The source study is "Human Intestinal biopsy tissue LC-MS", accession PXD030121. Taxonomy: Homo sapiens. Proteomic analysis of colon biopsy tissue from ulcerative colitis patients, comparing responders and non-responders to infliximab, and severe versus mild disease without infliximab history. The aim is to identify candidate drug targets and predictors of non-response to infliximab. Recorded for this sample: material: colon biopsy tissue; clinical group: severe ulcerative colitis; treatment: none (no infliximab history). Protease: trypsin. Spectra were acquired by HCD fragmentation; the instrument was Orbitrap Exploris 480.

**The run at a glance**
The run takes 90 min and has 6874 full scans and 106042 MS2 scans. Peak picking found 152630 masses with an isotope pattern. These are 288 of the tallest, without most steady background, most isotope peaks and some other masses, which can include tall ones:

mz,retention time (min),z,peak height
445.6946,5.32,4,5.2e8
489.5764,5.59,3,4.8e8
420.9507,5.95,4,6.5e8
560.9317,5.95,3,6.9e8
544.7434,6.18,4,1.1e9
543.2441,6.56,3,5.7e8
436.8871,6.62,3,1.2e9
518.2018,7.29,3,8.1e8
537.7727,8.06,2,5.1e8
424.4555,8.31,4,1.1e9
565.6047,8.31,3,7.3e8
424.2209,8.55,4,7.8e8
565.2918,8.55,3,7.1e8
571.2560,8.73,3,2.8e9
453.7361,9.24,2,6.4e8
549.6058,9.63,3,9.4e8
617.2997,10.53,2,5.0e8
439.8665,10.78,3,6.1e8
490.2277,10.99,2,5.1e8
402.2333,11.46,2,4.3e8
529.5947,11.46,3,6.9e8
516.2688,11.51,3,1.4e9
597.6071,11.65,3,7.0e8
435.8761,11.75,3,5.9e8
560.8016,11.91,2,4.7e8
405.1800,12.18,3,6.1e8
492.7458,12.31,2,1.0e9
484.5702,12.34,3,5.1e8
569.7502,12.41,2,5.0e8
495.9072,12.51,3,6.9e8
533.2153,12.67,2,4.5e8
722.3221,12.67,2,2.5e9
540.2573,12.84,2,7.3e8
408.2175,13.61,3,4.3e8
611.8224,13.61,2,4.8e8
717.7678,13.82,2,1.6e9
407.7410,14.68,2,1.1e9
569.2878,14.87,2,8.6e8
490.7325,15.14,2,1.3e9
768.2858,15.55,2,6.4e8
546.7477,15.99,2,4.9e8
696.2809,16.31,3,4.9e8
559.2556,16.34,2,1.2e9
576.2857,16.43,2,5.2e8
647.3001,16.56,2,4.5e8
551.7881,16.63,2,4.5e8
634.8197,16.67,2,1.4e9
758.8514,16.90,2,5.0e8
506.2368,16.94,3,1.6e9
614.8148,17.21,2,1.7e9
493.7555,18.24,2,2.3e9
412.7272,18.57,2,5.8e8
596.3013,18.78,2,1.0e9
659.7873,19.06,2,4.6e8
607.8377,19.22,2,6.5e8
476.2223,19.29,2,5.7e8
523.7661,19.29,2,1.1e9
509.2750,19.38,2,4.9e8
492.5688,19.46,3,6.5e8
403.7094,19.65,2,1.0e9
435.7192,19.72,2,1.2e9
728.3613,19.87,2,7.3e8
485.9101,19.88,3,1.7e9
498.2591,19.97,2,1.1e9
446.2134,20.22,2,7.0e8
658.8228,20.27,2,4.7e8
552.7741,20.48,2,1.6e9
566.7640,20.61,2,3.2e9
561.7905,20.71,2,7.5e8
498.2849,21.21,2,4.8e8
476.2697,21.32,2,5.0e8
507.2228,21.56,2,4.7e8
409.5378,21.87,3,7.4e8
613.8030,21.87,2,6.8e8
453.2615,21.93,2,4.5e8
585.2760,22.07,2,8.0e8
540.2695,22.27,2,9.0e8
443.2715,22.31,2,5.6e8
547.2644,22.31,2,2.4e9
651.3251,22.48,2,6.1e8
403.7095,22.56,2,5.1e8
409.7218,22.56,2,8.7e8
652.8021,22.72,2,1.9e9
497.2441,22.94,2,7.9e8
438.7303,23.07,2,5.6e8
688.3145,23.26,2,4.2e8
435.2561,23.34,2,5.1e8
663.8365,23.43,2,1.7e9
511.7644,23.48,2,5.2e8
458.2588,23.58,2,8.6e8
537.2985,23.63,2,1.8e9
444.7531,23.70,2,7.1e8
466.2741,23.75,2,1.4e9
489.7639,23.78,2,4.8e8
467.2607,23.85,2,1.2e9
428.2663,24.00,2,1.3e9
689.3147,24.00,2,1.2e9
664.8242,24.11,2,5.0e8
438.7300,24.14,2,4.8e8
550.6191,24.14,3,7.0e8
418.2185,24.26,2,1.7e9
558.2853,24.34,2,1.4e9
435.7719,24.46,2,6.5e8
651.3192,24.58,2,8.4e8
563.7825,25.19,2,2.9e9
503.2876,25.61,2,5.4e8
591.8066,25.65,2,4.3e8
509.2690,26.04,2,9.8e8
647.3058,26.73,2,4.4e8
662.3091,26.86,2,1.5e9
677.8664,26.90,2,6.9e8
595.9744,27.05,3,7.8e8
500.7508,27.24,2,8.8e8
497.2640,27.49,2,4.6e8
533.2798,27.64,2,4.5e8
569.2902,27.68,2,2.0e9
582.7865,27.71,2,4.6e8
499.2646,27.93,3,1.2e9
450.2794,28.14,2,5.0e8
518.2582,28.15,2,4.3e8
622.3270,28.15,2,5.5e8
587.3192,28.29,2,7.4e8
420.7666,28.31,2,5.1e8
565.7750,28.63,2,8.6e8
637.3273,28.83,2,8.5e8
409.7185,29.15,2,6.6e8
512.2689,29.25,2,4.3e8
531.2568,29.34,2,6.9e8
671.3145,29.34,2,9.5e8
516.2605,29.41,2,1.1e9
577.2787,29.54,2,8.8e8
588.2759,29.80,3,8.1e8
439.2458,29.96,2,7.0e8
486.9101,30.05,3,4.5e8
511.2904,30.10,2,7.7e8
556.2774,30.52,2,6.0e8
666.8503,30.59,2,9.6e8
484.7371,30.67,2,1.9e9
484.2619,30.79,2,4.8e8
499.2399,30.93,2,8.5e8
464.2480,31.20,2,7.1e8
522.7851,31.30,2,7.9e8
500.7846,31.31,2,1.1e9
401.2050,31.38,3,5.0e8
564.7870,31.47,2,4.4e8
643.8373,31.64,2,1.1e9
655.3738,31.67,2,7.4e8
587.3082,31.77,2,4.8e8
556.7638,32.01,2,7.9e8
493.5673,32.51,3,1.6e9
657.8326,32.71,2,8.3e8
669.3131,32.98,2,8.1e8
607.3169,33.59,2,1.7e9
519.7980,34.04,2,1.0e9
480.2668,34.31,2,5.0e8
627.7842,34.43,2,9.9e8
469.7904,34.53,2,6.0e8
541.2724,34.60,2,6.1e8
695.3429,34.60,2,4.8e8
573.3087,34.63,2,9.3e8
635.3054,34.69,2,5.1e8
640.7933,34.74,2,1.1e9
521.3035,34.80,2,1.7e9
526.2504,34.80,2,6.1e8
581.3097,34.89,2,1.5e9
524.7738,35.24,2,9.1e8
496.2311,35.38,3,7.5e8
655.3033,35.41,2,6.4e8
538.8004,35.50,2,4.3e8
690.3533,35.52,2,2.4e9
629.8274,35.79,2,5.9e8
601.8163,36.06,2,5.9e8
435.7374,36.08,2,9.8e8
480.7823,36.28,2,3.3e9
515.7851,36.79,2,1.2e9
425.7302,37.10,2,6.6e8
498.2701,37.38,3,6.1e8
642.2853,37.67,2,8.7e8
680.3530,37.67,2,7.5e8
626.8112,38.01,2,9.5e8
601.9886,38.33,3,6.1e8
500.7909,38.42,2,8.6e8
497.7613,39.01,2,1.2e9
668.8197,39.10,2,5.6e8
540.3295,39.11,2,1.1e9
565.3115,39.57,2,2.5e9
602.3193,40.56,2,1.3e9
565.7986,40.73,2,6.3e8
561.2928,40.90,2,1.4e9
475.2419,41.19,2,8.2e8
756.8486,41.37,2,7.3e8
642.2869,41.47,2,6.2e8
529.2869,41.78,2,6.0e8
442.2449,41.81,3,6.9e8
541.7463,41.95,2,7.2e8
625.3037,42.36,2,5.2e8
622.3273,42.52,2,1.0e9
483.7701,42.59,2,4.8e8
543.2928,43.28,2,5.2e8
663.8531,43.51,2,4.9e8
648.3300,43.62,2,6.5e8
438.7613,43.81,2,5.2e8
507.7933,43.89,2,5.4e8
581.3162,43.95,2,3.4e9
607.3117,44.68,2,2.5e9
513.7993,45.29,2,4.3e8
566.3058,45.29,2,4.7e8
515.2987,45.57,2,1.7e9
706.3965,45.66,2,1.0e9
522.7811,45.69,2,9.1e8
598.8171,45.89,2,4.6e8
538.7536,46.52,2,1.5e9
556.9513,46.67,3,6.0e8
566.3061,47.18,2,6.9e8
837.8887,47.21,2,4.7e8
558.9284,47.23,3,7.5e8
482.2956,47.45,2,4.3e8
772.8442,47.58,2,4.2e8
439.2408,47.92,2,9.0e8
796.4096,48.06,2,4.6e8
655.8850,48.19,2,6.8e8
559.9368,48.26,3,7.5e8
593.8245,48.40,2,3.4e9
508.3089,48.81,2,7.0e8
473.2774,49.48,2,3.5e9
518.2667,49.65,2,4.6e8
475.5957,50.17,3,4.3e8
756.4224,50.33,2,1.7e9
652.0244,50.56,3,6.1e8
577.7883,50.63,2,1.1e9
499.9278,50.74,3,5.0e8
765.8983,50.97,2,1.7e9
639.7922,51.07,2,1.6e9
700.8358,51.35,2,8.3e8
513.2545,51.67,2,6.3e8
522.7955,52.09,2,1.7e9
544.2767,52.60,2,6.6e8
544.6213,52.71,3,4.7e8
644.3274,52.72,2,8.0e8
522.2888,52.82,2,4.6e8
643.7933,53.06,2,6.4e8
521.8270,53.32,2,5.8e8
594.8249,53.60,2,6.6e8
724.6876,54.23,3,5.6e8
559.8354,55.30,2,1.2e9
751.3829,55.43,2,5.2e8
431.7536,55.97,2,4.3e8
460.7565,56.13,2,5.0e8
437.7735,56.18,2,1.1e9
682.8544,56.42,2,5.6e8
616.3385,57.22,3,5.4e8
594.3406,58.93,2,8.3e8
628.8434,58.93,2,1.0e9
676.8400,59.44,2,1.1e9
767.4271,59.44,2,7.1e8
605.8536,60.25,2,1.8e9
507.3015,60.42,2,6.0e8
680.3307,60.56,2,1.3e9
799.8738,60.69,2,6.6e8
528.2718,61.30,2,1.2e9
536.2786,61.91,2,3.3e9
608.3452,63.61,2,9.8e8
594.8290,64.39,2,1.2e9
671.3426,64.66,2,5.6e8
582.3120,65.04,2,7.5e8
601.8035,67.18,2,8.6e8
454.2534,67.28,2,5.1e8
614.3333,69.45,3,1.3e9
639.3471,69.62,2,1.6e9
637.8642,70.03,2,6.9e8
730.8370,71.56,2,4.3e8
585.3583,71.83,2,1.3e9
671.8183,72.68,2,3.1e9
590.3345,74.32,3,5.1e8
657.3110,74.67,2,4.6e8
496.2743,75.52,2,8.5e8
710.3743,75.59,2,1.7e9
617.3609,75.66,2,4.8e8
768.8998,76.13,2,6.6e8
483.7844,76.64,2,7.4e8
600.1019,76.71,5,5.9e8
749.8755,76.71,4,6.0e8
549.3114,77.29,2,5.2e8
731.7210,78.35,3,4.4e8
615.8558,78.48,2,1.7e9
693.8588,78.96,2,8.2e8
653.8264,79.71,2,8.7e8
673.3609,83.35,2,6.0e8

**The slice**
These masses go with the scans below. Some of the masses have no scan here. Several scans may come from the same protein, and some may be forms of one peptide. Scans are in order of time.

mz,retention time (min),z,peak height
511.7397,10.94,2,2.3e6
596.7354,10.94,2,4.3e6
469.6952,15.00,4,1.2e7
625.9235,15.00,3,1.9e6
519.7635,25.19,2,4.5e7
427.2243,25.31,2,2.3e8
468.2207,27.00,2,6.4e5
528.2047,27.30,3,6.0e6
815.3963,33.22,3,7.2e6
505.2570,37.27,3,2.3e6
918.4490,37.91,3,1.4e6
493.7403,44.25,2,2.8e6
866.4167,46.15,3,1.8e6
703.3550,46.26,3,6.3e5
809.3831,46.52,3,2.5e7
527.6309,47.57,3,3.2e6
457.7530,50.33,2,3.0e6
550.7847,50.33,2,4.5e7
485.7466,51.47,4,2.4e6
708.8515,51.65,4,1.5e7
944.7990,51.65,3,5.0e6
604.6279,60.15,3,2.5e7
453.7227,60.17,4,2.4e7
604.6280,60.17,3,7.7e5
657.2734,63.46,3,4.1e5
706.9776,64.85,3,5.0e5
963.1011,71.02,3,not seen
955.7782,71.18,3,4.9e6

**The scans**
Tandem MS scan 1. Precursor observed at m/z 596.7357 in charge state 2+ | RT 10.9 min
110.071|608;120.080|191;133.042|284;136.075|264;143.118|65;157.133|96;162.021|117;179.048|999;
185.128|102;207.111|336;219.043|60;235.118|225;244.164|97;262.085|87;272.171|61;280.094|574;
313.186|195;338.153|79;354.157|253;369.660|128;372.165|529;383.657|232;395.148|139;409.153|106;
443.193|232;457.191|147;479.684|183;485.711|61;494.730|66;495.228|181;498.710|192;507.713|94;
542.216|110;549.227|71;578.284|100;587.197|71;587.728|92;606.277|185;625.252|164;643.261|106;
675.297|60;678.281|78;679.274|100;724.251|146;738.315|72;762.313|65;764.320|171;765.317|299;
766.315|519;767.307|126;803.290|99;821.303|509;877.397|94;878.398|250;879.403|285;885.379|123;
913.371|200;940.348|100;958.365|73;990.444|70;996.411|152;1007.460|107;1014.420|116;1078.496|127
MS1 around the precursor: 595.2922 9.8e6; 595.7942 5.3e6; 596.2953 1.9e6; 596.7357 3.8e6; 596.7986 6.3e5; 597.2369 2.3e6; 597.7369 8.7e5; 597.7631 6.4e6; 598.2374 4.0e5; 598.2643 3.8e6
Ions assigned: y1 = 179.048, y2 = 280.094, y4 = 587.197, y5 = 724.251, y6 = 821.303, y7 = 958.365, y7(2+) = 479.684, b3 = 372.165, b5 = 606.277, b6 = 766.315, b6(2+) = 383.657, b7 = 913.371, b7(2+) = 457.191, b8 = 1014.420, b8(2+) = 507.713, y2-H2O = 262.085, y3-H2O = 409.153, y6-H2O = 803.290, y7-H2O = 940.348, b3-H2O = 354.157, b8-H2O = 996.411, b8-H2O(2+) = 498.710, a2 = 207.111, a5 = 578.284, a6 = 738.315, a7 = 885.379, p-H2O(2+) = 587.728, internal HP = 235.118, internal PHC[Carbamidomethyl] = 395.148, internal PHC[Carbamidomethyl]F = 542.216, internal PHC[Carbamidomethyl]FT = 643.261, Imm-H = 110.071, Imm-F = 120.080, Imm-C(cam) = 133.042, Imm-Y = 136.075
Putative IDs:
1. AYHPHC[Carbamidomethyl]FTC[Carbamidomethyl], 99%
Source protein: Lipoma-preferred partner (LPP, Q93052) (or a close relative)

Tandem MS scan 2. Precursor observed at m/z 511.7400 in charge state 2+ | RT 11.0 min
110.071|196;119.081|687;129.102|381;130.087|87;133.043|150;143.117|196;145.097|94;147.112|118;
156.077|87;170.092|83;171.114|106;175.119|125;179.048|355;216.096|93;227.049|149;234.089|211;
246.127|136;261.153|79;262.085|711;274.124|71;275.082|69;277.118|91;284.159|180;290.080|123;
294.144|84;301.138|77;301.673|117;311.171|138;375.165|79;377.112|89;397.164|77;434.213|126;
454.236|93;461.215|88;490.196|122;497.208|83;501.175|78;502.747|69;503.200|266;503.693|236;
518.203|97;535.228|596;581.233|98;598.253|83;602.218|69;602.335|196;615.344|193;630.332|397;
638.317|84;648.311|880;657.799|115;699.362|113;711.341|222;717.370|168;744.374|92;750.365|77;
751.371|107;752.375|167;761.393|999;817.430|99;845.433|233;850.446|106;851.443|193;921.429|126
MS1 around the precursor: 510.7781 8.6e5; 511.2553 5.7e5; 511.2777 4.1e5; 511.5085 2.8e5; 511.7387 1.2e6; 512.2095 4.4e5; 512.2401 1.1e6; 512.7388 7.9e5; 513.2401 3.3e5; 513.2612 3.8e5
Ions assigned: y1 = 147.112, y2 = 261.153, y4 = 535.228, y5 = 648.311, y6 = 761.393, y7 = 921.429, y7(2+) = 461.215, b2 = 262.085, b3 = 375.165, y1-H2O = 129.102, y1-NH3 = 130.087, y4-NH3 = 518.203, y6-NH3 = 744.374, a2 = 234.089, Imm-C(cam) = 133.043
Putative IDs:
1. TC[Carbamidomethyl]IIC[Carbamidomethyl]NNK, 99%
Source protein: Lipoma-preferred partner (LPP, Q93052)

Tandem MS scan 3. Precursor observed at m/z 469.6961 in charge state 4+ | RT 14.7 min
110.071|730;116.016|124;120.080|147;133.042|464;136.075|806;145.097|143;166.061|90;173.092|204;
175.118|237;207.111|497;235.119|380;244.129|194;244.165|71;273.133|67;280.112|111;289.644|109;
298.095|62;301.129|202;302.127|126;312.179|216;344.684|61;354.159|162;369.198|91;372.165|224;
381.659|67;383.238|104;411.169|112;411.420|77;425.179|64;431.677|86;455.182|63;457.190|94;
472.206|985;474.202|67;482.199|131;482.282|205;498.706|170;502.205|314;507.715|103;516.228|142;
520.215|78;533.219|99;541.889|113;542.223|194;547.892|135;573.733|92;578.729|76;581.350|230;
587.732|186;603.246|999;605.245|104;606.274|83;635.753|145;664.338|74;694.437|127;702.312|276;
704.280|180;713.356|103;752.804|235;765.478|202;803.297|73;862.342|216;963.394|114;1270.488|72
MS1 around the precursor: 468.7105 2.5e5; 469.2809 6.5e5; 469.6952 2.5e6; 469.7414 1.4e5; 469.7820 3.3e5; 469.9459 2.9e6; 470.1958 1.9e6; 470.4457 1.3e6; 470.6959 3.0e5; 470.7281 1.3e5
Relative to scan 1, this peptide measures about 683.30 Da heavier. Recurring here: scan 1's b3, b5, b7(2+) and b8(2+). Moved by the same mass: that scan's y1 to 862.342 (y6 here), y2 to 963.394 (y7 here), y4 to 1270.488 (y9 here).
Ions assigned: y1 = 175.118, y2 = 312.179, y3 = 472.206, y4 = 603.246, y4(2+) = 302.127, y5 = 702.312, y6 = 862.342, y6(2+) = 431.677, y7 = 963.394, y7(2+) = 482.199, y9 = 1270.488, y9(2+) = 635.753, y10(2+) = 704.280, y11(2+) = 752.804, y11(3+) = 502.205, y12(3+) = 547.892, y12(4+) = 411.169, b3 = 372.165, b5 = 606.274, b7(2+) = 457.190, b8(2+) = 507.715, b9(2+) = 587.732, b10(3+) = 425.179, y3-NH3 = 455.182, b3-H2O = 354.159, b8-H2O(2+) = 498.706, b9-H2O(2+) = 578.729, a2 = 207.111, internal HP = 235.119, internal YH-CO = 273.133, internal HC[Carbamidomethyl] = 298.095, internal YH = 301.129, internal PHC[Carbamidomethyl]FTC[Carbamidomethyl] = 803.297, Imm-H = 110.071, Imm-F = 120.080, Imm-C(cam) = 133.042, Imm-Y = 136.075, y12(4+) isotope = 411.420
Putative IDs:
1. AYHPHC[Carbamidomethyl]FTC[Carbamidomethyl]VMC[Carbamidomethyl]HR, 99%
Source protein: Lipoma-preferred partner (LPP, Q93052)

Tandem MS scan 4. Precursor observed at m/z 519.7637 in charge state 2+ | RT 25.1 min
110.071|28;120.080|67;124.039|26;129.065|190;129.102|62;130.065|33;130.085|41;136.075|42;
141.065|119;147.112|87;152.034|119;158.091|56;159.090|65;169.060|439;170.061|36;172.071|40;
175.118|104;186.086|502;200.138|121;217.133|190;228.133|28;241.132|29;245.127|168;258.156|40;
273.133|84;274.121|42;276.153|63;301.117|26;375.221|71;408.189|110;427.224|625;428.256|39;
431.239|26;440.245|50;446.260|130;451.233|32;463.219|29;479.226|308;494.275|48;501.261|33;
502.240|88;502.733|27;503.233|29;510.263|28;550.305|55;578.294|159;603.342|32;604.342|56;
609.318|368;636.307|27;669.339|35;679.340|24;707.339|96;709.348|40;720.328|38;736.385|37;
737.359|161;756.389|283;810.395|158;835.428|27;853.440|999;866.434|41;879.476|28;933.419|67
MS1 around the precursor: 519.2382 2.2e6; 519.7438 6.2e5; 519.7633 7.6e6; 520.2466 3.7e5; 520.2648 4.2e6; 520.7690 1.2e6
Ions assigned: y1 = 147.112, y2 = 276.153, y3 = 375.221, y4 = 446.260, y5 = 609.318, y6 = 756.389, y7 = 853.440, y7(2+) = 427.224, b2 = 186.086, y1-H2O = 129.102, y1-NH3 = 130.085, y7-H2O = 835.428, b2-NH3 = 169.060, a2 = 158.091, internal PF-CO = 217.133, internal PF = 245.127, internal PFY = 408.189, internal YAVE = 463.219, internal PFYA = 479.226, internal PFYAV = 578.294, internal PFYAVE = 707.339, Imm-F = 120.080, Imm-Y = 136.075, b2-NH3 isotope = 170.061
Putative IDs:
1. GQPFYAVEK, 99%
Source protein: Lipoma-preferred partner (LPP, Q93052)

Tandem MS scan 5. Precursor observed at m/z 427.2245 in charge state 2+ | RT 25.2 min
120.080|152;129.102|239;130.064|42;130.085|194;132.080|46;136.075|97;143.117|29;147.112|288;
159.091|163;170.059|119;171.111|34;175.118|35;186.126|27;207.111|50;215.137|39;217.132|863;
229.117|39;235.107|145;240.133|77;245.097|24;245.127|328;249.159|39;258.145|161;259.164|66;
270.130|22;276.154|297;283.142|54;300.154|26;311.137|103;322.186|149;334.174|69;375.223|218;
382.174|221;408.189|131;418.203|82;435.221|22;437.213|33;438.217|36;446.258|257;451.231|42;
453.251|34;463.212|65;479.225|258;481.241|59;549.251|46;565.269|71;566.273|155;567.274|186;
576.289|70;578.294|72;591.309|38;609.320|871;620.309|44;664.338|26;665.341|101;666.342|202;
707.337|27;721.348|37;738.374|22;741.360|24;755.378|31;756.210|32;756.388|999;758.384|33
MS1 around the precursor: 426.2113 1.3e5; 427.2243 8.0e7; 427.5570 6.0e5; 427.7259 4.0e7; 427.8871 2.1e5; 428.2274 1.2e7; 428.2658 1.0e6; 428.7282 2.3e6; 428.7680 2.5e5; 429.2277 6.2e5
Against scan 4, the neutral mass is about 185.08 Da lighter. The peaks in common include that scan's y1, y2, y3, y4, y5 and y6.
Ions assigned: y1 = 147.112, y2 = 276.154, y3 = 375.223, y4 = 446.258, y5 = 609.320, y6 = 756.388, b2 = 245.127, b3 = 408.189, b4 = 479.225, b5 = 578.294, b6 = 707.337, y1-H2O = 129.102, y1-NH3 = 130.085, y2-H2O = 258.145, y5-H2O = 591.309, y6-H2O = 738.374, a2 = 217.132, a4 = 451.231, internal AV-CO = 143.117, internal AV = 171.111, internal YA-CO = 207.111, internal VE = 229.117, internal YA = 235.107, internal FY-CO = 283.142, internal AVE = 300.154, internal FY = 311.137, internal YAV = 334.174, internal FYA = 382.174, internal FYAV = 481.241, Imm-F = 120.080, Imm-Y = 136.075
Putative IDs:
1. PFYAVEK, 99%
Source protein: Lipoma-preferred partner (LPP, Q93052)

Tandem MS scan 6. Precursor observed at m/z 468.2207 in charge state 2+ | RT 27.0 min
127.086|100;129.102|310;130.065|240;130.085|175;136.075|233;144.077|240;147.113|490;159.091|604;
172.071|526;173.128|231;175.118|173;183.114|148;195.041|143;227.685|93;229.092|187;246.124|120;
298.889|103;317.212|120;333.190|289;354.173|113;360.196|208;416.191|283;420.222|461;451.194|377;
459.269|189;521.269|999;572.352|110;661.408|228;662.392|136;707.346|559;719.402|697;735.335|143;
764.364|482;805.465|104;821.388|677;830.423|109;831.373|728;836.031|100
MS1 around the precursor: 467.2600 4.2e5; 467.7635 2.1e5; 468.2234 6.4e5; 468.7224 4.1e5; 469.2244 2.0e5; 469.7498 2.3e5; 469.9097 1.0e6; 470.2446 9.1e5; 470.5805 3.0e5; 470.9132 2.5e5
Ions assigned: y1 = 147.113, y2 = 333.190, y3 = 420.222, y4 = 521.269, y5 = 707.346, y5(2+) = 354.173, y6 = 764.364, y7 = 821.388, b2 = 172.071, b3 = 229.092, y1-H2O = 129.102, y1-NH3 = 130.085, a2 = 144.077, Imm-W = 159.091
Putative IDs:
1. NGGWTSWK, 99%
Source protein: Glyoxylate reductase/hydroxypyruvate reductase (GRHPR, Q9UBQ7)

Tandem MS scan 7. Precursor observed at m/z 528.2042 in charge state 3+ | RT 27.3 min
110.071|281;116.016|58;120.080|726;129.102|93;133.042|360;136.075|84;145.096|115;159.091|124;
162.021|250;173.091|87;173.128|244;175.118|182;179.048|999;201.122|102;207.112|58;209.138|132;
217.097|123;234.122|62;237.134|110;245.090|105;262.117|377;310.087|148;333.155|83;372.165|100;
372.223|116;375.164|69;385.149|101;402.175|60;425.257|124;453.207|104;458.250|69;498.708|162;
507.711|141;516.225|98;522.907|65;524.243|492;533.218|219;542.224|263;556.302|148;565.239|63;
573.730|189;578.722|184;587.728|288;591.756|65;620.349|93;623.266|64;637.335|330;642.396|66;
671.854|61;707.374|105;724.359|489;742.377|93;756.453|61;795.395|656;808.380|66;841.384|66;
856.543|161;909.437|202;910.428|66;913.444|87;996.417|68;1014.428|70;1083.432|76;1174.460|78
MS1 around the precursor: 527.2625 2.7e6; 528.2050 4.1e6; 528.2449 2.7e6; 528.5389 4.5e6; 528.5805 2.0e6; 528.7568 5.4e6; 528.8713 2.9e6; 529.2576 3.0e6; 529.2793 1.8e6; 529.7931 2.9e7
Relative to scan 3, this peptide measures about 293.16 Da lighter. Shared peaks include scan 3's b3, b8(2+) and b9(2+). Moved by the same mass: scan 3's y3 to 179.048 (y1 here), y4 to 310.087 (y2 here).
Ions assigned: y1 = 179.048, y2 = 310.087, b3 = 372.165, b8 = 1014.428, b8(2+) = 507.711, b9 = 1174.460, b9(2+) = 587.728, b2-H2O = 217.097, b8-H2O = 996.417, b8-H2O(2+) = 498.708, b9-H2O(2+) = 578.722, a2 = 207.112, Imm-H = 110.071, Imm-F = 120.080, Imm-C(cam) = 133.042, Imm-Y = 136.075
Putative IDs:
1. AYHPHC[Carbamidomethyl]FTC[Carbamidomethyl]VMC[Carbamidomethyl], 80%
2. something unlisted, 20%
Source protein: Lipoma-preferred partner (LPP, Q93052), if the peptide is right

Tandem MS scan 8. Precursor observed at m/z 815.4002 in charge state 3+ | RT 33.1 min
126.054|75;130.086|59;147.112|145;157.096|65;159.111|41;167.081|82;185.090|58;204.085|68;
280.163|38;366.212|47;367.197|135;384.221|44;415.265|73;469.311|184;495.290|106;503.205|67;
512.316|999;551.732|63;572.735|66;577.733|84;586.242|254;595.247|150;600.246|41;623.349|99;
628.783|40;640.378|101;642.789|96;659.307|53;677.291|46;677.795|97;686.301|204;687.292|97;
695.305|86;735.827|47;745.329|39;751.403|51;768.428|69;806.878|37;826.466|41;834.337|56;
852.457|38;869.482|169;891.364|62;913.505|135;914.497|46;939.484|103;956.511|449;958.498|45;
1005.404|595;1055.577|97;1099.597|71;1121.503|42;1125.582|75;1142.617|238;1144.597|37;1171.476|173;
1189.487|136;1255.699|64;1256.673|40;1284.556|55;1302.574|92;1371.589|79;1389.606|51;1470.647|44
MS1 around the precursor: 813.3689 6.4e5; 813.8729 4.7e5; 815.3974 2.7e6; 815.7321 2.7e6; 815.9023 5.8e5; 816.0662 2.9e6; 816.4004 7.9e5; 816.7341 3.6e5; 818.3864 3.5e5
Ions assigned: y1 = 147.112, y3 = 415.265, y4 = 512.316, y5 = 640.378, y6 = 768.428, y7 = 869.482, y8 = 956.511, y9 = 1055.577, y10 = 1142.617, y11 = 1255.699, b5 = 600.246, b7 = 834.337, b8 = 891.364, b9 = 1005.404, b9(2+) = 503.205, b10(2+) = 551.732, b11 = 1189.487, b11(2+) = 595.247, b12 = 1302.574, b13 = 1389.606, b13(2+) = 695.305, y1-NH3 = 130.086, y4-NH3 = 495.290, y5-NH3 = 623.349, y6-NH3 = 751.403, y7-NH3 = 852.457, y8-NH3 = 939.484, y10-NH3 = 1125.582, b11-H2O = 1171.476, b11-H2O(2+) = 586.242, b12-H2O = 1284.556, b12-H2O(2+) = 642.789, b13-H2O = 1371.589, b13-H2O(2+) = 686.301, b14-H2O = 1470.647, b14-H2O(2+) = 735.827, internal PS-CO = 157.096, internal PS-H2O = 167.081, internal PS = 185.090, internal PPK[Carbamyl] = 366.212
Putative IDs:
1. METTHSFGNPSISVSTQQPPK[Carbamyl]K, 90%
Source protein: Lipoma-preferred partner (LPP, Q93052)

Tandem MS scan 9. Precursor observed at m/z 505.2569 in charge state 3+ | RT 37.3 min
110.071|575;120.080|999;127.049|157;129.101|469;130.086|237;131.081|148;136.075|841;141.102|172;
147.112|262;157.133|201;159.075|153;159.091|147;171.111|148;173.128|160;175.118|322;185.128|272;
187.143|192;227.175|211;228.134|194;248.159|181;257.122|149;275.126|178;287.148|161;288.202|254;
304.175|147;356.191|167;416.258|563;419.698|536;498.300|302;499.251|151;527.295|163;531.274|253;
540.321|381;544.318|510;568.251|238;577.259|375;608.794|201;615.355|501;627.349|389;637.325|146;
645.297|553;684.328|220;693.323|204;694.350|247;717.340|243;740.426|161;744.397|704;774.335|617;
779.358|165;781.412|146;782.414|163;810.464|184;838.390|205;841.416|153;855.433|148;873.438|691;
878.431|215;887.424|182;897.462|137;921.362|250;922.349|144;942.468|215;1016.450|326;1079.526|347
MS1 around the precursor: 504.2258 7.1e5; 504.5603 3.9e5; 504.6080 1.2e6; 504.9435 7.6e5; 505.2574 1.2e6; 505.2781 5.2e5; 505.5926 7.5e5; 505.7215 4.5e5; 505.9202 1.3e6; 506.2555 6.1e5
Ions assigned: y1 = 147.112, y2 = 248.159, y4 = 498.300, y5 = 627.349, y6 = 740.426, b2 = 304.175, b5 = 645.297, b6 = 774.335, b7 = 887.424, b8 = 1016.450, b9(2+) = 577.259, b11(2+) = 684.328, y1-H2O = 129.101, y1-NH3 = 130.086, b2-NH3 = 287.148, b4-NH3(2+) = 257.122, b9-H2O(2+) = 568.251, p-H2O(3+) = 499.251, Imm-H = 110.071, Imm-F = 120.080
Putative IDs:
1. FRPEDELEHLTK, 99%
Source protein: Lipoma-preferred partner (LPP, Q93052)

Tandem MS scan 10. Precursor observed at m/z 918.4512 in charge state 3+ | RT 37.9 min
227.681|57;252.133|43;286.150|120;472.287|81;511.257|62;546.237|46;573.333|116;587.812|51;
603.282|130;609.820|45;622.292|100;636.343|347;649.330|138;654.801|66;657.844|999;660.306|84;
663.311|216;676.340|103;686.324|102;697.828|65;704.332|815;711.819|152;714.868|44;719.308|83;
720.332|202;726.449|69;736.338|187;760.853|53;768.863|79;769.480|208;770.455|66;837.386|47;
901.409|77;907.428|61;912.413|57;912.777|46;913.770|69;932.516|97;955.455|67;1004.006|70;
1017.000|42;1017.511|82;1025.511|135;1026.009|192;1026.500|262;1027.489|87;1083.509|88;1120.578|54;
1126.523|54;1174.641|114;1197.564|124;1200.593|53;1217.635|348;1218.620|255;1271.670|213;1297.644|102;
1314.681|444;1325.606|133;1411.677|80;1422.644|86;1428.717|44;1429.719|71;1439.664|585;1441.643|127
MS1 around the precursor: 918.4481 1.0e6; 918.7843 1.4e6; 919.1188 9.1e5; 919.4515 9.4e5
Ions assigned: y4 = 472.287, y5 = 573.333, y8 = 932.516, y10 = 1120.578, y11 = 1217.635, y12 = 1314.681, y12(2+) = 657.844, y13 = 1428.717, y13(2+) = 714.868, y20(2+) = 1025.511, b2 = 286.150, b5 = 603.282, b6 = 704.332, b9 = 955.455, b10 = 1026.500, b11 = 1083.509, b12 = 1197.564, b13 = 1325.606, b13(2+) = 663.311, b14 = 1439.664, b14(2+) = 720.332, b15(2+) = 768.863, y11-NH3 = 1200.593, y12-NH3 = 1297.644, y12-NH3(2+) = 649.330, y13-NH3 = 1411.677, y20-NH3(2+) = 1017.000, b6-H2O = 686.324, b13-NH3(2+) = 654.801, b14-NH3 = 1422.644, b14-NH3(2+) = 711.819, b17-NH3(2+) = 837.386, a6 = 676.340, p-NH3(3+) = 912.777, internal PPG = 252.133, internal PPGMY = 546.237, y20(2+) isotope = 1026.009, y13 isotope = 1429.719
Putative IDs:
1. REPGYTPPGAGNQNPPGMYPVTGPK[Carbamyl]K, 80%
2. something unlisted, 20%
Source protein: Lipoma-preferred partner (LPP, Q93052), if the peptide is right

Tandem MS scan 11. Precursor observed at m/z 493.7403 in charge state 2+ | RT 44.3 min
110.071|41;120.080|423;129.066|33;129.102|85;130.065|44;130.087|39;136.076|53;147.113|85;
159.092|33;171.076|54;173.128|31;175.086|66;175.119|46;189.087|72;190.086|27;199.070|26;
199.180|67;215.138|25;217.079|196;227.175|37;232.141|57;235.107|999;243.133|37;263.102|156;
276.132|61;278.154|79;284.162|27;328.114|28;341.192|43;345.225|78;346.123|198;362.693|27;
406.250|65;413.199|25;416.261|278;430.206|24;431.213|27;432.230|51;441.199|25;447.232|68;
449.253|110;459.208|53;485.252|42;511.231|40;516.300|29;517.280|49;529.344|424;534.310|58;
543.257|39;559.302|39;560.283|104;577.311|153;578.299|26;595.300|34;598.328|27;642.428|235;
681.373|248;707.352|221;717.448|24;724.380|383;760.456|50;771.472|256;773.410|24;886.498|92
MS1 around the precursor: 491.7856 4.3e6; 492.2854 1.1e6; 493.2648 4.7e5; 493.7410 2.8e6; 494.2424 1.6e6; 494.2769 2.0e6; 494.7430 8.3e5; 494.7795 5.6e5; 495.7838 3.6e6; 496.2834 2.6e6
Ions assigned: y1 = 147.113, y2 = 278.154, y3 = 449.253, y4 = 577.311, y5 = 724.380, y5(2+) = 362.693, b2 = 263.102, y1-H2O = 129.102, y1-NH3 = 130.087, y3-NH3 = 432.230, y4-H2O = 559.302, y4-NH3 = 560.283, y5-NH3 = 707.352, a2 = 235.107, internal FQ = 276.132, internal FQK[Carbamyl] = 447.232, Imm-F = 120.080
Putative IDs:
1. DFFQK[Carbamyl]MK, 90%
Source protein: Glyoxylate reductase/hydroxypyruvate reductase (GRHPR, Q9UBQ7)

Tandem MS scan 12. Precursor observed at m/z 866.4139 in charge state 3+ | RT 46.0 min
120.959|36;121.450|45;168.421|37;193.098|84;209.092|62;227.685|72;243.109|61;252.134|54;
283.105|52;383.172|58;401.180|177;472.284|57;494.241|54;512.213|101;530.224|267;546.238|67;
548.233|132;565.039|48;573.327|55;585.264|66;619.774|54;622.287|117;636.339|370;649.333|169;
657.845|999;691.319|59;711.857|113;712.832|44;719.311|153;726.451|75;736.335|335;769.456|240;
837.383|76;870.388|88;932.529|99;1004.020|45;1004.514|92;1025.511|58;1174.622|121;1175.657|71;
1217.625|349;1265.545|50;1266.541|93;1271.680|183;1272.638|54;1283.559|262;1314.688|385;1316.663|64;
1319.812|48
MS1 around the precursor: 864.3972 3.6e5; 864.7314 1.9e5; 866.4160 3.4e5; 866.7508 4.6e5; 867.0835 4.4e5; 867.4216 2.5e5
Ions assigned: y4 = 472.284, y5 = 573.327, y7 = 769.456, y8 = 932.529, y11 = 1217.625, y12 = 1314.688, y12(2+) = 657.845, y20(2+) = 1025.511, b5 = 548.233, b9 = 870.388, b13 = 1283.559, y12-NH3(2+) = 649.333, b2-H2O = 209.092, b5-H2O = 530.224, b13-H2O = 1265.545, b13-NH3 = 1266.541, internal NQ = 243.109, internal PPG = 252.134, internal PPGM = 383.172, internal PPGMY = 546.238
Putative IDs:
1. EPGYTPPGAGNQNPPGMYPVTGPK[Carbamyl]K, 40%
2. something unlisted, 60%
Source protein: Lipoma-preferred partner (LPP, Q93052), if the peptide is right

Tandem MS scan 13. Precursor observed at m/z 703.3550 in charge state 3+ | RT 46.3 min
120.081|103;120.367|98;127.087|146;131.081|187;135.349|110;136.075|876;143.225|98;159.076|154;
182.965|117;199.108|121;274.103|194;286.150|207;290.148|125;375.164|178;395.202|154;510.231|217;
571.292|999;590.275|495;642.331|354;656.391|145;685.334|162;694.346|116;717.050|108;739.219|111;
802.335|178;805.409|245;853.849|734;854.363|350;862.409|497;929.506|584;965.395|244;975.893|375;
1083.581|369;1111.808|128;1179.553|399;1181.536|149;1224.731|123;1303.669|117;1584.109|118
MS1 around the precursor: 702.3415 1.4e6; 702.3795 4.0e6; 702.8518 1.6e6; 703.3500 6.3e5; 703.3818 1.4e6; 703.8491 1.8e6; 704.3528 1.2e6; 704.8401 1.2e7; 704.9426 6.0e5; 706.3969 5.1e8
Ions assigned: y5 = 571.292, y5(2+) = 286.150, y6 = 642.331, y8 = 862.409, y11 = 1179.553, y11(2+) = 590.275, b9 = 929.506, b11 = 1083.581, b13 = 1303.669, internal PGYG = 375.164, Imm-Y = 136.075
Putative IDs:
1. IPPPGLQPEPGYGYAPNQGR, 90%
Source protein: Lipoma-preferred partner (LPP, Q93052)

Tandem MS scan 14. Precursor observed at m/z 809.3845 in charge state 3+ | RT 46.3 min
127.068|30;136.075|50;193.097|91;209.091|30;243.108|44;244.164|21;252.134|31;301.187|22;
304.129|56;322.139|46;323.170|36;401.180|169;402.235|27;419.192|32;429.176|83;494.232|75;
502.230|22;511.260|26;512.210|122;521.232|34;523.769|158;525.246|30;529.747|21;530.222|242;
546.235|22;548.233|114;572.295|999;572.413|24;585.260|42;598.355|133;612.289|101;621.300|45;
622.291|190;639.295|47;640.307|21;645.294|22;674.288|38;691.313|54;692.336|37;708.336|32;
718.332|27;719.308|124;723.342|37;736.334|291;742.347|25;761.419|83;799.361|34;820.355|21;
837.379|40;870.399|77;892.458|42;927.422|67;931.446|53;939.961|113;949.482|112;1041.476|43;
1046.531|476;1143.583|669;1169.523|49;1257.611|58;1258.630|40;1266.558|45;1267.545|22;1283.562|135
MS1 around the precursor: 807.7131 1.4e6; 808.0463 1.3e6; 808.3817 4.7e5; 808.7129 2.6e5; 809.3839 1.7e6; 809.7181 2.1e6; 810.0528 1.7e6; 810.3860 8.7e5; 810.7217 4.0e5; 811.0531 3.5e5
Ions assigned: y2 = 244.164, y3 = 301.187, y4 = 402.235, y6 = 598.355, y7 = 761.419, y8 = 892.458, y9 = 949.482, y10 = 1046.531, y10(2+) = 523.769, y11 = 1143.583, y11(2+) = 572.295, y19(2+) = 939.961, b5 = 548.233, b6 = 645.294, b7 = 742.347, b8 = 799.361, b9 = 870.399, b10 = 927.422, b12 = 1169.523, b13 = 1283.562, y19-NH3(2+) = 931.446, b2-H2O = 209.091, b4-H2O = 429.176, b5-H2O = 530.222, internal NQ = 243.108, internal PPG = 252.134, internal GYT-H2O = 304.129, internal GYT = 322.139, internal PPGA = 323.170, internal PGYT = 419.192, internal PPGAGN = 494.232, internal PPGMY = 546.235, Imm-Y = 136.075
Putative IDs:
1. EPGYTPPGAGNQNPPGMYPVTGPK, 98%
Source protein: Lipoma-preferred partner (LPP, Q93052)

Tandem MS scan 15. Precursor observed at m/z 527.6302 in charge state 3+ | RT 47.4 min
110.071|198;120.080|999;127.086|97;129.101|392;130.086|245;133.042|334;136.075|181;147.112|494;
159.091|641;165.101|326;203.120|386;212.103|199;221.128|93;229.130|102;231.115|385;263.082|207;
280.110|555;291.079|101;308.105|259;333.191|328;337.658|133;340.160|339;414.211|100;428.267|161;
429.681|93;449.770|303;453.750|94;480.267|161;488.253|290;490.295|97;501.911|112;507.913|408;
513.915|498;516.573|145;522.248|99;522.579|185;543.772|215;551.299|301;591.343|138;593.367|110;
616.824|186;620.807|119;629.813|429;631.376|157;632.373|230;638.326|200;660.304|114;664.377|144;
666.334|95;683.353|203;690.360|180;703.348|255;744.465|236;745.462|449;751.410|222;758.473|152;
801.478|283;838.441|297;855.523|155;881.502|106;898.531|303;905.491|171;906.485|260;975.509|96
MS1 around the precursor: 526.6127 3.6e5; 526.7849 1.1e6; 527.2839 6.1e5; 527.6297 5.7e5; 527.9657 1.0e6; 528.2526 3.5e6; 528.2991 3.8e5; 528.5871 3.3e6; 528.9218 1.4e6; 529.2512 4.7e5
Ions assigned: y1 = 147.112, y4 = 490.295, y5 = 591.343, y7 = 801.478, y8 = 898.531, y8(2+) = 449.770, b2 = 231.115, b6 = 683.353, y1-H2O = 129.101, y1-NH3 = 130.086, y8-NH3 = 881.502, a2 = 203.120
Putative IDs:
1. MVIPNQPPLTATK[Carbamyl]K, 40%
2. something unlisted, 60%
Source protein: Lipoma-preferred partner (LPP, Q93052), if the peptide is right

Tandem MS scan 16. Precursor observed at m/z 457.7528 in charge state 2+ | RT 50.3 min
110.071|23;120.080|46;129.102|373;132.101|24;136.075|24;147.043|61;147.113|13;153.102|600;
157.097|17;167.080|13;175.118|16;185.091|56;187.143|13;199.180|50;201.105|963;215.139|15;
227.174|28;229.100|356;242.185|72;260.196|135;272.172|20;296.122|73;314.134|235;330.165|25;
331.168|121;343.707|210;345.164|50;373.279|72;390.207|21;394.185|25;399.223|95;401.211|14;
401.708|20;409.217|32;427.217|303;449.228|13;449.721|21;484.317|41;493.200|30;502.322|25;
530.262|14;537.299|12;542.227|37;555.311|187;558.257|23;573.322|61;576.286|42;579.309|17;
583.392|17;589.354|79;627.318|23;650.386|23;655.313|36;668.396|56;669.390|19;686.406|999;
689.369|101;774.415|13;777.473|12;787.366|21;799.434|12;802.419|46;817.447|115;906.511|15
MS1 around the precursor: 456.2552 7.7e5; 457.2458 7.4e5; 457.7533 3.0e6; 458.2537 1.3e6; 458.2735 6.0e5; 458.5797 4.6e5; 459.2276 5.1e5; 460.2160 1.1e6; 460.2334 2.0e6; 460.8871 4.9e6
Ions assigned: y1 = 132.101, y2 = 260.196, y3 = 373.279, y4 = 502.322, y5 = 589.354, y6 = 686.406, y6(2+) = 343.707, y7 = 817.447, b2 = 229.100, b5 = 542.227, b6 = 655.313, y2-H2O = 242.185, y6-H2O = 668.396, y7-H2O = 799.434, a2 = 201.105, a6 = 627.318, internal PS-CO = 157.097, internal PS-H2O = 167.080, internal PS = 185.091, internal PSE-H2O = 296.122, internal PSE = 314.134, internal SEL = 330.165, internal PSEL = 427.217, internal PSELK = 555.311
Putative IDs:
1. PMPSELKL, 99%
Source protein: Glyoxylate reductase/hydroxypyruvate reductase (GRHPR, Q9UBQ7)

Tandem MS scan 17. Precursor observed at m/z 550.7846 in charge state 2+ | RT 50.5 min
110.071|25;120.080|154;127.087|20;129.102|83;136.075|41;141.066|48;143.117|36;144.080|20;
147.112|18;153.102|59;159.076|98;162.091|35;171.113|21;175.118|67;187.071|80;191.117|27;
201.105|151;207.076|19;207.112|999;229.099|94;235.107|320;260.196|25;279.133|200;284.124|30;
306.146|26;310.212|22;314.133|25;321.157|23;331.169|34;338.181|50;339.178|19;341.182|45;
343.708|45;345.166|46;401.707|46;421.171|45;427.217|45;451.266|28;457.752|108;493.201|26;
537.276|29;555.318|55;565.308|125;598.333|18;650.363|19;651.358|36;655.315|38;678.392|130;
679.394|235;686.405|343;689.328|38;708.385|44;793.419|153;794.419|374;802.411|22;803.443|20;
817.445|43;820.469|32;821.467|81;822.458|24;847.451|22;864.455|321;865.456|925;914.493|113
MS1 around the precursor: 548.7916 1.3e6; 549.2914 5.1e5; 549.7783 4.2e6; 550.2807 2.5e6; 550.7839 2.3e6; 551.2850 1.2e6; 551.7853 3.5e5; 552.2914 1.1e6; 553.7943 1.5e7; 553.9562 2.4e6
Against scan 16, the neutral mass is about 186.06 Da heavier. The two peak together, so the shorter may have broken off the longer in the ion source. Recurring here: scan 16's y2, y6, y6(2+) and y7.
Ions assigned: y2 = 260.196, y6 = 686.405, y6(2+) = 343.708, y7 = 817.445, y8 = 914.493, y8(2+) = 457.752, b2 = 187.071, b3 = 284.124, a2 = 159.076
Putative IDs:
1. GEPMPSELKL, 90%
Source protein: Glyoxylate reductase/hydroxypyruvate reductase (GRHPR, Q9UBQ7)
Probably mixed in: SFADINLYR, charge 2, m/z 549.78; its peaks: y1 = 175.118, b2 = 235.107, b3 = 306.146, y2 = 338.181, b4 = 421.171, y3 = 451.266, y4 = 565.308, y5 = 678.392, y6 = 793.419, y7 = 864.455

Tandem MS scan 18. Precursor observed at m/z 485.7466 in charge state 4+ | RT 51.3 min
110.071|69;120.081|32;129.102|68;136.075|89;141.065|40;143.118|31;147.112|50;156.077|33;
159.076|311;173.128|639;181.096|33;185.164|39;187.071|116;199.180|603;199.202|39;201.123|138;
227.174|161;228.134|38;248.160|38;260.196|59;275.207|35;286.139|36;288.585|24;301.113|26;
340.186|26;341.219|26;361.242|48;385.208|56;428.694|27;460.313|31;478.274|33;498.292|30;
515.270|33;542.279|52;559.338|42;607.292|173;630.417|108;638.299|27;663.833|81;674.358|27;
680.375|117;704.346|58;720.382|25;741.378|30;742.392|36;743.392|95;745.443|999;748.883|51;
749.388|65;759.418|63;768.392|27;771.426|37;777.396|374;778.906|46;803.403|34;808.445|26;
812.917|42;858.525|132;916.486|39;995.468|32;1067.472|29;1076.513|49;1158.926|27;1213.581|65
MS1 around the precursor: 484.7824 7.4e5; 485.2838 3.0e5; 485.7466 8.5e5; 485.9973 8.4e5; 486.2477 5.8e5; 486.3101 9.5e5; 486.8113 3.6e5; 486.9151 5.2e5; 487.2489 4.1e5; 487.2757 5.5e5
Ions assigned: y1 = 147.112, y2 = 275.207, y4 = 559.338, y5 = 674.358, y6 = 803.403, y7 = 916.486, y8 = 1076.513, y9 = 1213.581, y9(2+) = 607.292, y10(2+) = 663.833, y11(2+) = 720.382, y12(2+) = 748.883, y13(2+) = 777.396, y14(2+) = 812.917, y14(3+) = 542.279, b2 = 201.123, y1-H2O = 129.102, y13-H2O(2+) = 768.392, a2 = 173.128, internal GGL = 228.134, internal VDA = 286.139, internal DAGG = 301.113, internal GGLI = 341.219, Imm-H = 110.071, Imm-F = 120.081, y12(2+) isotope = 749.388
Putative IDs:
1. TVDAGGLIHC[Carbamidomethyl]IEDFHKK, 99%
Source protein: Lipoma-preferred partner (LPP, Q93052)

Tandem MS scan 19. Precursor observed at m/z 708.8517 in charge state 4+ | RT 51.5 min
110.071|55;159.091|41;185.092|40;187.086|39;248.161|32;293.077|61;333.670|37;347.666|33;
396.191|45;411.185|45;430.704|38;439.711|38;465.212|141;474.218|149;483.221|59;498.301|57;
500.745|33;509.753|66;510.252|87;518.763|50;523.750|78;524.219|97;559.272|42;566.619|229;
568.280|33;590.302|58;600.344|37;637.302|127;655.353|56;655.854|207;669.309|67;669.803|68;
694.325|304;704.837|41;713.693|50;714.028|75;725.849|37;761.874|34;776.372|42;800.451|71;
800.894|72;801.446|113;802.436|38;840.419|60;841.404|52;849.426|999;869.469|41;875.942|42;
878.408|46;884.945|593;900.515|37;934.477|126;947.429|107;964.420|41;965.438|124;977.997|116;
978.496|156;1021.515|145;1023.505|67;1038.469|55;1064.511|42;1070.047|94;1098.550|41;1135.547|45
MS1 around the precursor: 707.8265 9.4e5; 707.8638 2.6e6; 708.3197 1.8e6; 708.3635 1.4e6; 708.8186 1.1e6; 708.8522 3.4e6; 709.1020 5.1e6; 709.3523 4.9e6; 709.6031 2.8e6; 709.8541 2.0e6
Ions assigned: y2 = 248.161, y4 = 498.301, y7 = 869.469, y13(2+) = 800.894, y14(2+) = 849.426, y14(3+) = 566.619, y15(2+) = 884.945, y15(3+) = 590.302, y16(2+) = 934.477, y17(2+) = 977.997, y18(2+) = 1021.515, y19(2+) = 1070.047, y19(3+) = 713.693, y20(2+) = 1098.550, b6 = 524.219, b7 = 637.302, b8 = 694.325, b8(2+) = 347.666, b9(2+) = 396.191, b10 = 878.408, b10(2+) = 439.711, b11 = 965.438, b11(2+) = 483.221, b12 = 1064.511, b13 = 1135.547, b13(2+) = 568.280, y14-H2O(2+) = 840.419, y15-H2O(2+) = 875.942, b10-H2O(2+) = 430.704, b11-H2O = 947.429, b11-H2O(2+) = 474.218, b12-H2O(2+) = 523.750, b13-H2O(2+) = 559.272, b21-NH3(2+) = 1038.469, internal PS = 185.092, Imm-H = 110.071, y19(3+) isotope = 714.028, y17(2+) isotope = 978.496
Putative IDs:
1. GGHSGQLGPSSVAPSFRPEDELEHLTK, 90%
Source protein: Lipoma-preferred partner (LPP, Q93052)

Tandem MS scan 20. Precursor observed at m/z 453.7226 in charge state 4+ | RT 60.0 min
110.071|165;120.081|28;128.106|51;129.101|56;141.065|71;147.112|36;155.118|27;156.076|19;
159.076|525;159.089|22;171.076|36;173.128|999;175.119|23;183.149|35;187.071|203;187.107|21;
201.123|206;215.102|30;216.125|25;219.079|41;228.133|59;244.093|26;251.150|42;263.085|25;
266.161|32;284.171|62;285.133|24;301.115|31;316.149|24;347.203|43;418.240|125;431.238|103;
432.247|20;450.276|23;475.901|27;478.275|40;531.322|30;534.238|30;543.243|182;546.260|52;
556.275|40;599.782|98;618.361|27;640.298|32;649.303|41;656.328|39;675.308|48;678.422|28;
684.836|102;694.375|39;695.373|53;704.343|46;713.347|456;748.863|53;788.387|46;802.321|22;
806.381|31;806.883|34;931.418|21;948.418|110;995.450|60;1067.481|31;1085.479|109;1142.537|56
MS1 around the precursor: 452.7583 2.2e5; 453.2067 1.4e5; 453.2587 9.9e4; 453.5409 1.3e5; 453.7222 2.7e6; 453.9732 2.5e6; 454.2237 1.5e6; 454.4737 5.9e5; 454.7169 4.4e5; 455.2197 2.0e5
Compared with scan 18, the neutral mass is about 128.10 Da lighter. Shared peaks include scan 18's b2 and y1. Shifted by that mass: scan 18's y4 to 431.238 (y3 here), y5 to 546.260 (y4 here), y6 to 675.308 (y5 here), y7 to 788.387 (y6 here), y8 to 948.418 (y7 here).
Ions assigned: y1 = 147.112, y2 = 284.171, y3 = 431.238, y3(2+) = 216.125, y4 = 546.260, y5 = 675.308, y6 = 788.387, y7 = 948.418, y8 = 1085.479, y8(2+) = 543.243, y9(2+) = 599.782, y10(2+) = 656.328, y11(2+) = 684.836, y12(2+) = 713.347, y12(3+) = 475.901, y13(2+) = 748.863, y14(2+) = 806.381, b2 = 201.123, b3 = 316.149, y1-H2O = 129.101, y2-H2O = 266.161, y8-H2O(2+) = 534.238, y12-H2O(2+) = 704.343, a2 = 173.128, internal DA-CO = 159.076, internal DA = 187.071, internal VD-CO = 187.107, internal VD = 215.102, internal GGL = 228.133, internal DAG = 244.093, internal IH = 251.150, internal FH = 285.133, internal DAGG = 301.115, Imm-H = 110.071, Imm-F = 120.081, y14(2+) isotope = 806.883
Putative IDs:
1. TVDAGGLIHC[Carbamidomethyl]IEDFHK, 99%
Source protein: Lipoma-preferred partner (LPP, Q93052)

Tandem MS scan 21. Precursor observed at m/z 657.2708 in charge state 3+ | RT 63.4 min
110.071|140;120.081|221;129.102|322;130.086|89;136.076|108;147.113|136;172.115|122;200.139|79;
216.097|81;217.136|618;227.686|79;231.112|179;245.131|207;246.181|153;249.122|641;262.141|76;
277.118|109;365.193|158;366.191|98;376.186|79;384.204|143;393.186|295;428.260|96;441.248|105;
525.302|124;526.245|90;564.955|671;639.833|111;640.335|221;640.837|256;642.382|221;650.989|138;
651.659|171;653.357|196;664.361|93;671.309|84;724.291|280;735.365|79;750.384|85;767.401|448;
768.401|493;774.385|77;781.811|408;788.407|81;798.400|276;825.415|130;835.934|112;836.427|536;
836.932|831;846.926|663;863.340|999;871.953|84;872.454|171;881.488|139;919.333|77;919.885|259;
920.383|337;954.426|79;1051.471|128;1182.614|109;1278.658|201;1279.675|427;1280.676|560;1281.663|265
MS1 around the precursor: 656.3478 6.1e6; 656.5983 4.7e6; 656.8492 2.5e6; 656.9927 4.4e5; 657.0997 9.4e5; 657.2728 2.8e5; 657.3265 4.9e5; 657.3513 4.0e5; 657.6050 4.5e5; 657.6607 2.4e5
Ions assigned: y5 = 671.309, y8 = 954.426, y9 = 1051.471, y9(2+) = 526.245, y12(2+) = 724.291, y13(2+) = 781.811, y14(2+) = 863.340, y15(2+) = 919.885, b2 = 245.131, b7 = 919.333, a2 = 217.136, Imm-F = 120.081, Imm-Y = 136.076, y15(2+) isotope = 920.383
Putative IDs:
1. MLYDMENPPADEYFGR + a sodium ion in place of a proton (+21.982 Da) (site open), 40%
2. something unlisted, 60%
Source protein: Lipoma-preferred partner (LPP, Q93052), if the peptide is right

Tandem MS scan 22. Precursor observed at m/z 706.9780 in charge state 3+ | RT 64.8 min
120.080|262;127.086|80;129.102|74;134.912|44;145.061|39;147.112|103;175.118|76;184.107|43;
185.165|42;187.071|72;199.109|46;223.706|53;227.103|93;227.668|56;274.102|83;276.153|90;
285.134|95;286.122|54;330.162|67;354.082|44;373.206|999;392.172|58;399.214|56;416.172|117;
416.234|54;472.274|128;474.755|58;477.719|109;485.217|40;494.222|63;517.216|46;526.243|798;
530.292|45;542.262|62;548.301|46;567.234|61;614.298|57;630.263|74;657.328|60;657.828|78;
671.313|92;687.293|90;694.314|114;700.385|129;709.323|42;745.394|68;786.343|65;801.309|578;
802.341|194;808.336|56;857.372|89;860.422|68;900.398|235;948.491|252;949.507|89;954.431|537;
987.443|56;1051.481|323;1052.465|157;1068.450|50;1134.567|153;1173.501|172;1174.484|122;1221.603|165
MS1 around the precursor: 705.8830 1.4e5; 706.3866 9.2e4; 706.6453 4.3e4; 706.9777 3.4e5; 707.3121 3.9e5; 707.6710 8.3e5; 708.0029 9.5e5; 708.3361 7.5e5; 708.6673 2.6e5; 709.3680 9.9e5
Ions assigned: y1 = 175.118, y4 = 542.262, y5 = 671.313, y6 = 786.343, y7 = 857.372, y8 = 954.431, y8(2+) = 477.719, y9 = 1051.481, y9(2+) = 526.243, b3 = 416.234, b5 = 694.314, b8 = 1068.450, y15-NH3(2+) = 900.398, b2-H2O = 285.134, b2-NH3 = 286.122, b3-NH3 = 399.214, b6-NH3 = 808.336, Imm-F = 120.080
Putative IDs:
1. K[Carbamyl]MLYDMENPPADEYFGR, 75%
2. [Carbamyl]-KMLYDMENPPADEYFGR, 10%
3. something unlisted, 15%
The doubt is over which residue is modified.
Source protein: Lipoma-preferred partner (LPP, Q93052)

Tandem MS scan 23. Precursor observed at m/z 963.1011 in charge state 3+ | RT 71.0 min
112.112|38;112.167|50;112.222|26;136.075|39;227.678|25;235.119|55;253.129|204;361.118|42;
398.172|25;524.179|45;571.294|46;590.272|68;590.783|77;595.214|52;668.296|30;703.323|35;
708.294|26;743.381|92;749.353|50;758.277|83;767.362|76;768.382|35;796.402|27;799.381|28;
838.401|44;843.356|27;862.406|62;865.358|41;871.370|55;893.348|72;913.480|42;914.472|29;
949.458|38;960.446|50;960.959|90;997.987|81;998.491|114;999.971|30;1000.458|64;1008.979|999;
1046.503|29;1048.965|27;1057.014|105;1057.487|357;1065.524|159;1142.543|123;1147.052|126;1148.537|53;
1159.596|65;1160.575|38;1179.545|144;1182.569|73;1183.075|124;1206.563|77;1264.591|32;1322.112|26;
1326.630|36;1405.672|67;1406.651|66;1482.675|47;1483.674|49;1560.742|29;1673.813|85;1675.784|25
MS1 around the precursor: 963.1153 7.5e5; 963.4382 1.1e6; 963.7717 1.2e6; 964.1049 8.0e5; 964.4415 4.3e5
Ions assigned: no assignments
Putative IDs: unassigned

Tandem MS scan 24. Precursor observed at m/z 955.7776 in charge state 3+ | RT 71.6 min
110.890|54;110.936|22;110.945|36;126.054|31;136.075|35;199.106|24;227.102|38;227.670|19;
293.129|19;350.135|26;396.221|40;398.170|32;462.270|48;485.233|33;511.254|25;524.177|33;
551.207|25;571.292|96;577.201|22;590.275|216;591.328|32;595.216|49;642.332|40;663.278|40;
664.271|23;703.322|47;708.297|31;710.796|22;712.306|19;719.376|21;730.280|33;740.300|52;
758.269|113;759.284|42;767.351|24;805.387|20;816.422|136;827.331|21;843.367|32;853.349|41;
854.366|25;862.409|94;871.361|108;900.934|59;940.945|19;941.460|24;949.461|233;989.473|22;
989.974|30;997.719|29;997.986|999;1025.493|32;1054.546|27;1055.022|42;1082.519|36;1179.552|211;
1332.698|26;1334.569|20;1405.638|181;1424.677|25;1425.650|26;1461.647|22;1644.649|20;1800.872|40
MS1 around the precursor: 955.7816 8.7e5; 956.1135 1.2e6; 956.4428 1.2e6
Relative to scan 13, the neutral mass is about 757.27 Da heavier. Shared peaks include that scan's y5, y6, y8, y11 and y11(2+).
Ions assigned: y5 = 571.292, y6 = 642.332, y7 = 805.387, y8 = 862.409, y9 = 1025.493, y10 = 1082.519, y11 = 1179.552, y11(2+) = 590.275, y13 = 1405.638, y13(2+) = 703.322, y14(2+) = 767.351, y17 = 1800.872, y17(2+) = 900.934, y18(2+) = 949.461, y19(2+) = 997.986, y20(2+) = 1054.546, b5 = 524.177, b6 = 595.216, b7 = 758.269, b8 = 871.361, y18-NH3(2+) = 940.945, y19-NH3(2+) = 989.473, b6-H2O = 577.201, b8-H2O = 853.349, a7 = 730.280, a8 = 843.367, internal PE-CO = 199.106, internal PE = 227.102, internal DYA = 350.135, internal PGLQ = 396.221, internal YAY = 398.170, internal PPPGL = 462.270, internal YAYI = 511.254, Imm-Y = 136.075, y19-NH3(2+) isotope = 989.974
Putative IDs:
1. GGMDYAYIPPPGLQPEPGYGYAPNQGR, 99%
Source protein: Lipoma-preferred partner (LPP, Q93052)

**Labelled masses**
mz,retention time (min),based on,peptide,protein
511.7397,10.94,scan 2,TC[Carbamidomethyl]IIC[Carbamidomethyl]NNK,LPP
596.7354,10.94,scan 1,AYHPHC[Carbamidomethyl]FTC[Carbamidomethyl],LPP (or a close relative)
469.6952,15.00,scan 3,AYHPHC[Carbamidomethyl]FTC[Carbamidomethyl]VMC[Carbamidomethyl]HR,LPP
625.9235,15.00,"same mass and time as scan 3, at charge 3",AYHPHC[Carbamidomethyl]FTC[Carbamidomethyl]VMC[Carbamidomethyl]HR,LPP
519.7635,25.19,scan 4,GQPFYAVEK,LPP
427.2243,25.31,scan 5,PFYAVEK,LPP
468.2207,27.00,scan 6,NGGWTSWK,GRHPR
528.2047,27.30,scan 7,AYHPHC[Carbamidomethyl]FTC[Carbamidomethyl]VMC[Carbamidomethyl] (uncertain),"LPP, if the peptide is right"
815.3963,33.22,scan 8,METTHSFGNPSISVSTQQPPK[Carbamyl]K,LPP
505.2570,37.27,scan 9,FRPEDELEHLTK,LPP
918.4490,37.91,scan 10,REPGYTPPGAGNQNPPGMYPVTGPK[Carbamyl]K (uncertain),"LPP, if the peptide is right"
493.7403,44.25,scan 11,DFFQK[Carbamyl]MK,GRHPR
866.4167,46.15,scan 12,EPGYTPPGAGNQNPPGMYPVTGPK[Carbamyl]K (only a guess),"LPP, if the peptide is right"
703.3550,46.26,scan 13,IPPPGLQPEPGYGYAPNQGR,LPP
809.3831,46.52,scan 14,EPGYTPPGAGNQNPPGMYPVTGPK,LPP
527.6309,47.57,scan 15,MVIPNQPPLTATK[Carbamyl]K (only a guess),"LPP, if the peptide is right"
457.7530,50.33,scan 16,PMPSELKL,GRHPR
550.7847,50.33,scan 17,GEPMPSELKL,GRHPR
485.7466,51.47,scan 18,TVDAGGLIHC[Carbamidomethyl]IEDFHKK,LPP
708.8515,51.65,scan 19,GGHSGQLGPSSVAPSFRPEDELEHLTK,LPP
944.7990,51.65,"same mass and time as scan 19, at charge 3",GGHSGQLGPSSVAPSFRPEDELEHLTK,LPP
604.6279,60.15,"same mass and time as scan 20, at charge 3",TVDAGGLIHC[Carbamidomethyl]IEDFHK,LPP
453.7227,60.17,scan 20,TVDAGGLIHC[Carbamidomethyl]IEDFHK,LPP
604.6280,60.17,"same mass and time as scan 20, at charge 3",TVDAGGLIHC[Carbamidomethyl]IEDFHK,LPP
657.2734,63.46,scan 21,"MLYDMENPPADEYFGR and a sodium ion in place of a proton (+21.982 Da), position not fixed by the fragments (only a guess)","LPP, if the peptide is right"
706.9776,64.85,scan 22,K[Carbamyl]MLYDMENPPADEYFGR (site uncertain),LPP
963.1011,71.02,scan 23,no label,-
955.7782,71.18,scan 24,GGMDYAYIPPPGLQPEPGYGYAPNQGR,LPP

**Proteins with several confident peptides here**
- Scans 1, 2, 3, 4, 5, 8, 9, 13, 14, 18, 19, 20, 22 and 24: 14 peptides of Lipoma-preferred partner (LPP, Q93052). These scans cover residues 23-44, 269-295, 329-352, 372-415, 443-450, 453-461, 494-507 and 515-531 of its 612 residues. 1 of the peptides could also come from a close relative. Scans 7, 10, 12, 15 and 21 may belong here too.
- Scans 6, 11, 16 and 17: 4 peptides of Glyoxylate reductase/hydroxypyruvate reductase (GRHPR, Q9UBQ7). These scans cover residues 135-142, 229-235 and 319-328 of its 328 residues.